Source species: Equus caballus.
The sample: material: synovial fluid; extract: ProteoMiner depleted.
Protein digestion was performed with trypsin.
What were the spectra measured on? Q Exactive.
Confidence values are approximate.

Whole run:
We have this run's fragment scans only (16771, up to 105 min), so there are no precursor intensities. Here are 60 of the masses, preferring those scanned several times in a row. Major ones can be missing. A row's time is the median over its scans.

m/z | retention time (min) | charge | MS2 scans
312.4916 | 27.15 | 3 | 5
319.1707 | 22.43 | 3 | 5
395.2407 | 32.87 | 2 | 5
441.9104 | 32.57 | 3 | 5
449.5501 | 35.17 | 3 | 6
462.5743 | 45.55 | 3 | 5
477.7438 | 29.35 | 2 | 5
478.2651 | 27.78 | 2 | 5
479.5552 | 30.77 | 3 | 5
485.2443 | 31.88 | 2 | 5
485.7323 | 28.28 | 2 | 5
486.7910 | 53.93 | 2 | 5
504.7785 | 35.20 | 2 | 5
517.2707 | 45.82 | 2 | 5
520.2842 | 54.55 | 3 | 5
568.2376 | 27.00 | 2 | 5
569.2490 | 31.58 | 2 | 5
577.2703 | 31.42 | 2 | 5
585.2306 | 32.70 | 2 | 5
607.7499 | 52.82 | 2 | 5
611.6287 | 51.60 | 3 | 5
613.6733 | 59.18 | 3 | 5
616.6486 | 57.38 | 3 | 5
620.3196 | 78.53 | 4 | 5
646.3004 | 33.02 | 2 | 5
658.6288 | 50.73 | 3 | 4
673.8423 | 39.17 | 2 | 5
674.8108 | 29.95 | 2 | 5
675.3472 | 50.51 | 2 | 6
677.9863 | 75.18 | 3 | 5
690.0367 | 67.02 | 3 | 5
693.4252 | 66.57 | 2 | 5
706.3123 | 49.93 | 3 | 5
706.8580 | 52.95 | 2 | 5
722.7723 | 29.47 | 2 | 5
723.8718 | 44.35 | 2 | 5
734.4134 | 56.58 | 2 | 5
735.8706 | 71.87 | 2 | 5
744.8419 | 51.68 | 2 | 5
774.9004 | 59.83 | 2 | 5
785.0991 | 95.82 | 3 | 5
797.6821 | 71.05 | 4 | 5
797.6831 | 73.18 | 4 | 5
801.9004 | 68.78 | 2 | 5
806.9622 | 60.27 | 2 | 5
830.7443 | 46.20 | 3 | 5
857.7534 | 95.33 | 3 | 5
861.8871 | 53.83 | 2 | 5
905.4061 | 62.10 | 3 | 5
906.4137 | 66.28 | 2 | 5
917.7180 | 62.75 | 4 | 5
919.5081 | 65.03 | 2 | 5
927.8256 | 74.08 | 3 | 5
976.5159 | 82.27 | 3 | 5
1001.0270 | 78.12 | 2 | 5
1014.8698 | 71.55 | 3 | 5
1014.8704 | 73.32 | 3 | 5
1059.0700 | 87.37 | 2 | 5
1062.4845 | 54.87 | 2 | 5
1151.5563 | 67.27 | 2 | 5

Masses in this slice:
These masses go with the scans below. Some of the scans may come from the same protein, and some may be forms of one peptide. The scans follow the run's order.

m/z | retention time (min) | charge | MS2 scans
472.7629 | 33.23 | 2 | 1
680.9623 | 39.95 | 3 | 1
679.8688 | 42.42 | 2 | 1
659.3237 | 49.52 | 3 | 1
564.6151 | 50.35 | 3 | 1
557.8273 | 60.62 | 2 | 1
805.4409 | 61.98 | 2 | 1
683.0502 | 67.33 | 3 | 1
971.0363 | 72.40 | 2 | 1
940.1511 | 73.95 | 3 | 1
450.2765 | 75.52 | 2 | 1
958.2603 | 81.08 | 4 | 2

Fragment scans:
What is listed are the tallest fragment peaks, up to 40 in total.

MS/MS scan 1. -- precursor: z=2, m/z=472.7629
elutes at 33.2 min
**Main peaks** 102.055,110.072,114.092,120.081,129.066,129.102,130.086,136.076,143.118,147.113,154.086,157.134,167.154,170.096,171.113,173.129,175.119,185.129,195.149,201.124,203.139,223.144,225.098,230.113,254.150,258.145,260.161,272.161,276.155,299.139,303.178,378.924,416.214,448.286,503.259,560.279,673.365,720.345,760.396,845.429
Peak labels:
mz,ion
157.134,a2
175.119,y1
185.129,b2
254.150,b3-H2O
272.161,b3
560.279,y5
760.396,y7
Leading candidate: IASISNSPR - 0.99

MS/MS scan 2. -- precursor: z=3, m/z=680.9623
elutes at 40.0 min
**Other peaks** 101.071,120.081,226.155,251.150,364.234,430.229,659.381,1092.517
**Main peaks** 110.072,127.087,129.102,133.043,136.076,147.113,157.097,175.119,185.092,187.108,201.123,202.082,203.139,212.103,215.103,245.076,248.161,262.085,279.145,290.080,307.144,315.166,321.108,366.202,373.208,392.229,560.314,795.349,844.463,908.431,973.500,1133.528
Peak labels:
mz,ion
101.071,immonium Q
129.102,y1-H2O
133.043,immonium C(cam)
147.113,y1
187.108,a2
215.103,b2
307.144,y2
795.349,y7
908.431,y8
1092.517,y10
Leading candidate: DVDEC[+57.0215]TTQPSIC[+57.0215]GTAVC[+57.0215]K - 0.90
Probable co-eluting peptide: DIC[+57.0215]EGQVNSLAR, 2+, precursor 681.33. Ions: y1 175.119, y5 560.314, y6 659.381, y8 844.463, y9 973.500

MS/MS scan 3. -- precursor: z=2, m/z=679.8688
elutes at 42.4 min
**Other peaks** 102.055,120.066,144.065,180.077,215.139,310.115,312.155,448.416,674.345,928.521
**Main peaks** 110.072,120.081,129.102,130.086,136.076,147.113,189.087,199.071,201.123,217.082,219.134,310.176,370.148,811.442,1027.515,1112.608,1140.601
Peak labels:
mz,ion
102.055,y1-H2O
120.066,y1
189.087,a2
199.071,b2-H2O
201.123,y2-H2O
217.082,b2
219.134,y2
312.155,b3-H2O
674.345,b6
928.521,y9
1027.515,b10
1112.608,a11
1140.601,b11
Leading candidate: DTLTSRPAQGIVT - 0.99

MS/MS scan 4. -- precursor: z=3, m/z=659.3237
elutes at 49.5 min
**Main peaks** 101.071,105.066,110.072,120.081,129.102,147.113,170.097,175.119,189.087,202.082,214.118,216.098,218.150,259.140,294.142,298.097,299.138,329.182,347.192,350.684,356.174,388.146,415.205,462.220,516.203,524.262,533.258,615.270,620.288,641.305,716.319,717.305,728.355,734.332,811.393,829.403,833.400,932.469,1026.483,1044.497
Peak labels:
mz,ion
101.071,immonium Q
110.072,immonium H
120.081,immonium F
129.102,y1-H2O
147.113,y1
189.087,internal TS
202.082,internal NS
214.118,internal VN
216.098,internal SQ
218.150,y2
298.097,internal HC[+57.0215]
329.182,y3-H2O
347.192,y3
356.174,b3
388.146,internal NSAD
415.205,b7 2+
462.220,y4
516.203,b4
533.258,y5
615.270,b5
620.288,y6
716.319,y7-H2O
717.305,y7-NH3
728.355,b6
734.332,y7
811.393,b7-H2O
829.403,b7
833.400,y8
932.469,y9
1026.483,b9-H2O
1044.497,b9
Leading candidate: FAHC[+57.0215]VITSQVVNSADEAK - 0.99

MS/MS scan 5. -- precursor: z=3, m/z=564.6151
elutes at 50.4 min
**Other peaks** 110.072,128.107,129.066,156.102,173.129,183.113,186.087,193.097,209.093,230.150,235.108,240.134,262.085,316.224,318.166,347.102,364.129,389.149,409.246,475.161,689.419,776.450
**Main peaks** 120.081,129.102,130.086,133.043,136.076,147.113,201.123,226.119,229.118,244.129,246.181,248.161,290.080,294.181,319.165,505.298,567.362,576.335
Peak labels:
mz,ion
129.102,y1-H2O
130.086,y1-NH3
133.043,immonium C(cam)
147.113,y1
201.123,a2
229.118,b2
230.150,y2-H2O
248.161,y2
347.102,internal C[+57.0215]EG
389.149,b3
475.161,internal C[+57.0215]EGQ
505.298,y5
576.335,y6
689.419,y7
776.450,y8
Leading candidate: DIC[+57.0215]EGQVNSLAGSITK - 0.99

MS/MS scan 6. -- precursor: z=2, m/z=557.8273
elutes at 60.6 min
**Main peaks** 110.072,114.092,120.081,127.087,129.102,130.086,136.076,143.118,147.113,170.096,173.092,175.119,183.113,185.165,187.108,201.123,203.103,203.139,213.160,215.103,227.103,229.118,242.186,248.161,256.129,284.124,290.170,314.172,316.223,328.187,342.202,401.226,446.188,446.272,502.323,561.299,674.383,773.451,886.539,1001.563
Peak labels:
mz,ion
175.119,y1
201.123,a2
229.118,b2
328.187,internal DIV
342.202,b3
446.272,y4
561.299,y5
674.383,y6
773.451,y7
886.539,y8
1001.563,y9
Leading candidate: IDIVIDALSR - 0.99

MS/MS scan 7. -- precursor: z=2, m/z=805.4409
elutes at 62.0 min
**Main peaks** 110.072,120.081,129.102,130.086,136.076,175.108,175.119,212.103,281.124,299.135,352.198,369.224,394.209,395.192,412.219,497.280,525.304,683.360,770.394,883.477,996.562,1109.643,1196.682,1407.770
Peak labels:
mz,ion
175.108,a2
175.119,y1
212.103,internal PN
281.124,internal PNS-H2O
299.135,internal PNS
352.198,y3-NH3
369.224,y3
412.219,internal PNSL
497.280,y4
525.304,internal PNSLL
683.360,y5
770.394,y6
883.477,y7
996.562,y8
1109.643,y9
1196.682,y10
1407.770,y12
Leading candidate: TTPNSLLISWQPPR - 0.99

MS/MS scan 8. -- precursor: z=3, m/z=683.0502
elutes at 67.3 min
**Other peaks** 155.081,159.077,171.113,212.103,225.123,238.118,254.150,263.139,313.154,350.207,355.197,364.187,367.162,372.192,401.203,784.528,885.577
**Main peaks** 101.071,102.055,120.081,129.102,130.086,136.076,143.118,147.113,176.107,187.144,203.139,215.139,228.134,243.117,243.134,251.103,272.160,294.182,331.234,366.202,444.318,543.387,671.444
Peak labels:
mz,ion
101.071,immonium Q
102.055,immonium E
129.102,y1-H2O
130.086,y1-NH3
136.076,immonium Y
143.118,internal GL-CO
147.113,y1
155.081,internal PG
159.077,internal TG
171.113,internal GL
187.144,a2
215.139,b2
225.123,internal LE-H2O
228.134,internal QV
243.134,internal LE
254.150,internal ITG-H2O
272.160,internal ITG
331.234,y3
355.197,b4-H2O
401.203,internal TGLE
444.318,y4
543.387,y5
671.444,y6
784.528,y7
885.577,y8
Leading candidate: TITGLEPGTEYTIQVIAIK - 0.90

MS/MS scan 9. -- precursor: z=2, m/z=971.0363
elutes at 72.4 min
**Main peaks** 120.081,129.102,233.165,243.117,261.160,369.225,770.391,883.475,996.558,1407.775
Compared with scan 7, this peptide measures about 331.19 Da heavier. Recurring here: scan 7's y3, y6, y7, y8 and y12.
Peak labels:
mz,ion
120.081,immonium F
233.165,a2
261.160,b2
369.225,y3
770.391,y6
883.475,y7
996.558,y8
1407.775,y12
Leading candidate: FLATTPNSLLISWQPPR - 0.90

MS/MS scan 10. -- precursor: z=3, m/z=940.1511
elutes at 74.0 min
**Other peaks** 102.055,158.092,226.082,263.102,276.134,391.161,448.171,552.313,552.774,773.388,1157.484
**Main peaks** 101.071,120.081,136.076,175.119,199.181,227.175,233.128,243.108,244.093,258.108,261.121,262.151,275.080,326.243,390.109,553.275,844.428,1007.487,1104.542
Peak labels:
mz,ion
101.071,immonium Q
102.055,immonium E
136.076,immonium Y
158.092,y1-NH3
175.119,y1
199.181,a2
227.175,b2
243.108,internal QN
244.093,internal QD
258.108,internal QE
326.243,b3
552.774,y9 2+
553.275,y9 2+ isotope
773.388,y6
844.428,y7
1007.487,y8
1104.542,y9
Leading candidate: LIVATNTWLQEASSSLPYAQNLQDR - 0.90

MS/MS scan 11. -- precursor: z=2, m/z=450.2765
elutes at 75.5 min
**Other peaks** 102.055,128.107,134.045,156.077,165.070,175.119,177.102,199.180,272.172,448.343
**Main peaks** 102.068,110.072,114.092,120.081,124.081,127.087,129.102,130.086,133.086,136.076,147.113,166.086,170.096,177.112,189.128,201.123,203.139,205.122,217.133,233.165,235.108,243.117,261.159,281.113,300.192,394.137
Peak labels: -
Leading candidate: not identified

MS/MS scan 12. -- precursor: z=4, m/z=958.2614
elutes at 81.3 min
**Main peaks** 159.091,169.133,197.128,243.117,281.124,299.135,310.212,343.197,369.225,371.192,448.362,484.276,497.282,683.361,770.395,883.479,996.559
Compared with scan 9, this peptide measures about 1888.96 Da heavier. The peaks in common include scan 9's y3, y6, y7 and y8.
Peak labels:
mz,ion
159.091,immonium W
169.133,internal PV-CO
197.128,internal PV
281.124,internal PSN-H2O
299.135,internal PSN
310.212,internal PVI
343.197,a4
369.225,y3
371.192,b4
484.276,b5
497.282,y4
683.361,y5
770.395,y6
883.479,y7
996.559,y8
Leading candidate: SSPVIIDASTAIDAPSNLHFLATTPNSLLISWQPPR - 0.60

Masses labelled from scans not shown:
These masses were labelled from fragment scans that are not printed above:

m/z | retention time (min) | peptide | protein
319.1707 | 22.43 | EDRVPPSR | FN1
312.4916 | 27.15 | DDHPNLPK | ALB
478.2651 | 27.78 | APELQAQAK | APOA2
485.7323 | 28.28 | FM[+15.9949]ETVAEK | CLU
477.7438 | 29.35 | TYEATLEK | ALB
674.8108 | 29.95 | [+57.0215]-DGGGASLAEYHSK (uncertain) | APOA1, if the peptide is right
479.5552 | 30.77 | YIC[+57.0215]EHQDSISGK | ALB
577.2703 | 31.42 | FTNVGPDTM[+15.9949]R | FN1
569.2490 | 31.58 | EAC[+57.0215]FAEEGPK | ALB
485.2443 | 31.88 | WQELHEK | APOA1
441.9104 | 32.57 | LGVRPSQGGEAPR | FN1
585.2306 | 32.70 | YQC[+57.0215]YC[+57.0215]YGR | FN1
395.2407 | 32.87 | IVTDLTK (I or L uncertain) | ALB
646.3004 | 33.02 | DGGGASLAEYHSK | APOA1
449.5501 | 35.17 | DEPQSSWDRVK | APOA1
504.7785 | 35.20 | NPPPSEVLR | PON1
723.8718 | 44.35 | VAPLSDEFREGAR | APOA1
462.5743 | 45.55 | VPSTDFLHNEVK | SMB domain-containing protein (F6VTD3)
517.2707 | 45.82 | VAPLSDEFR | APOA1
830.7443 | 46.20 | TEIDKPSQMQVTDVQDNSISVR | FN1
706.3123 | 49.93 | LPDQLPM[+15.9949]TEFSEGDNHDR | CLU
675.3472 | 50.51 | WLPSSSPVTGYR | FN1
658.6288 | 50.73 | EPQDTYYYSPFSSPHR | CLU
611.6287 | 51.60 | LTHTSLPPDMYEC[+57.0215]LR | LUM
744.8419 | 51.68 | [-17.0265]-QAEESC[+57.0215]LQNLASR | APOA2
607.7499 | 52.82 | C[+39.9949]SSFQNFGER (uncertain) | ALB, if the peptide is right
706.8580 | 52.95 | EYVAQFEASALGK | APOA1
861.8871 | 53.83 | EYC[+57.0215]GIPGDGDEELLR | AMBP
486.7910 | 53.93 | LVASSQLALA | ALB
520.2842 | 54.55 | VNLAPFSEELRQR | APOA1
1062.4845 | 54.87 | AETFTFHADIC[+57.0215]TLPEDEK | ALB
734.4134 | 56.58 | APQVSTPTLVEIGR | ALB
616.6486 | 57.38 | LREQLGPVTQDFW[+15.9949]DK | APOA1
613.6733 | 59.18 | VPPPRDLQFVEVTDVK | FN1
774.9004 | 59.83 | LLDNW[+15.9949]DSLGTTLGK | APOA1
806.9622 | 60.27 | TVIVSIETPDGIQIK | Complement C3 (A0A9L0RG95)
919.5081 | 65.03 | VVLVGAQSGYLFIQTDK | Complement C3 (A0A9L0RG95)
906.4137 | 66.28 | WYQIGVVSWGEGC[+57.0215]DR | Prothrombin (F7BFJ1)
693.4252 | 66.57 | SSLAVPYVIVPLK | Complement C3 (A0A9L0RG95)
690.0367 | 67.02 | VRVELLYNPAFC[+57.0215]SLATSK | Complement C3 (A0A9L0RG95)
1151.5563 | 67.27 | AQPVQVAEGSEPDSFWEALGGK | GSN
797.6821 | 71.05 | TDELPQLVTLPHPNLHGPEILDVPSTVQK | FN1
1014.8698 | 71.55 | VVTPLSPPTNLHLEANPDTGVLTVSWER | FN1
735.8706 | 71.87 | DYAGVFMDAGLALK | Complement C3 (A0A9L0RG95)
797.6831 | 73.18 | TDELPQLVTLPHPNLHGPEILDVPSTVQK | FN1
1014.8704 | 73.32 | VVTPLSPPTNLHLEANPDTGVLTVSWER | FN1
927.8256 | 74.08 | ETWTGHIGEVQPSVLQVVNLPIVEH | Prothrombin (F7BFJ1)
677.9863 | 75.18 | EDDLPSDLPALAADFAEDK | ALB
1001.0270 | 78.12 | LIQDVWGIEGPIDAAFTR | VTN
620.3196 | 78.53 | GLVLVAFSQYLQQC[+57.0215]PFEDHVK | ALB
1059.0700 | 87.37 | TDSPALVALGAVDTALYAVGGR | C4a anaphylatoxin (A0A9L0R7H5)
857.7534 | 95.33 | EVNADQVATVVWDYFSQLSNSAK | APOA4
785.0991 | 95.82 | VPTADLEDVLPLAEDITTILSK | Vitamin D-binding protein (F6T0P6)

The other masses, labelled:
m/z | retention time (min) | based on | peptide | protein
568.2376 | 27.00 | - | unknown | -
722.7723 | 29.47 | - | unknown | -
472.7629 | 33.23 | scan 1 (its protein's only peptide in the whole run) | IASISNSPR | MINAR1 (rests on one peptide)
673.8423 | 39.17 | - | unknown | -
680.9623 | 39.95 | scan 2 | DVDEC[+57.0215]TTQPSIC[+57.0215]GTAVC[+57.0215]K | PROS1
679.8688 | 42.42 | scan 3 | DTLTSRPAQGIVT | FN1
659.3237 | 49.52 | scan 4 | FAHC[+57.0215]VITSQVVNSADEAK | ITIH1
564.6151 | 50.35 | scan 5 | DIC[+57.0215]EGQVNSLAGSITK | a variant or close relative of Complement C3 (A0A9L0RG95)
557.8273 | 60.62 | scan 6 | IDIVIDALSR | SERPINA6
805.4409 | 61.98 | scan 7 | TTPNSLLISWQPPR | FN1
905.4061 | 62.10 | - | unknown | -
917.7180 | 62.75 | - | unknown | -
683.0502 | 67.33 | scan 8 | TITGLEPGTEYTIQVIAIK | FN1
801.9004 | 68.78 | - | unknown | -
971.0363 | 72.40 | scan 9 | FLATTPNSLLISWQPPR | FN1
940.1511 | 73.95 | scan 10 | LIVATNTWLQEASSSLPYAQNLQDR | APOB
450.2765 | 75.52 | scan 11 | unknown | -
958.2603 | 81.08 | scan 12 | SSPVIIDASTAIDAPSNLHFLATTPNSLLISWQPPR (uncertain) | FN1, if the peptide is right
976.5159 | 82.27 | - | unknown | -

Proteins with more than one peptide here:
- Scans 3, 7, 8 and 9: 4 peptides of Fibronectin (FN1, Q28377). These scans cover residues 1888-1900, 2002-2018 and 2050-2068 of its 2477 residues. Scan 12 may belong here too.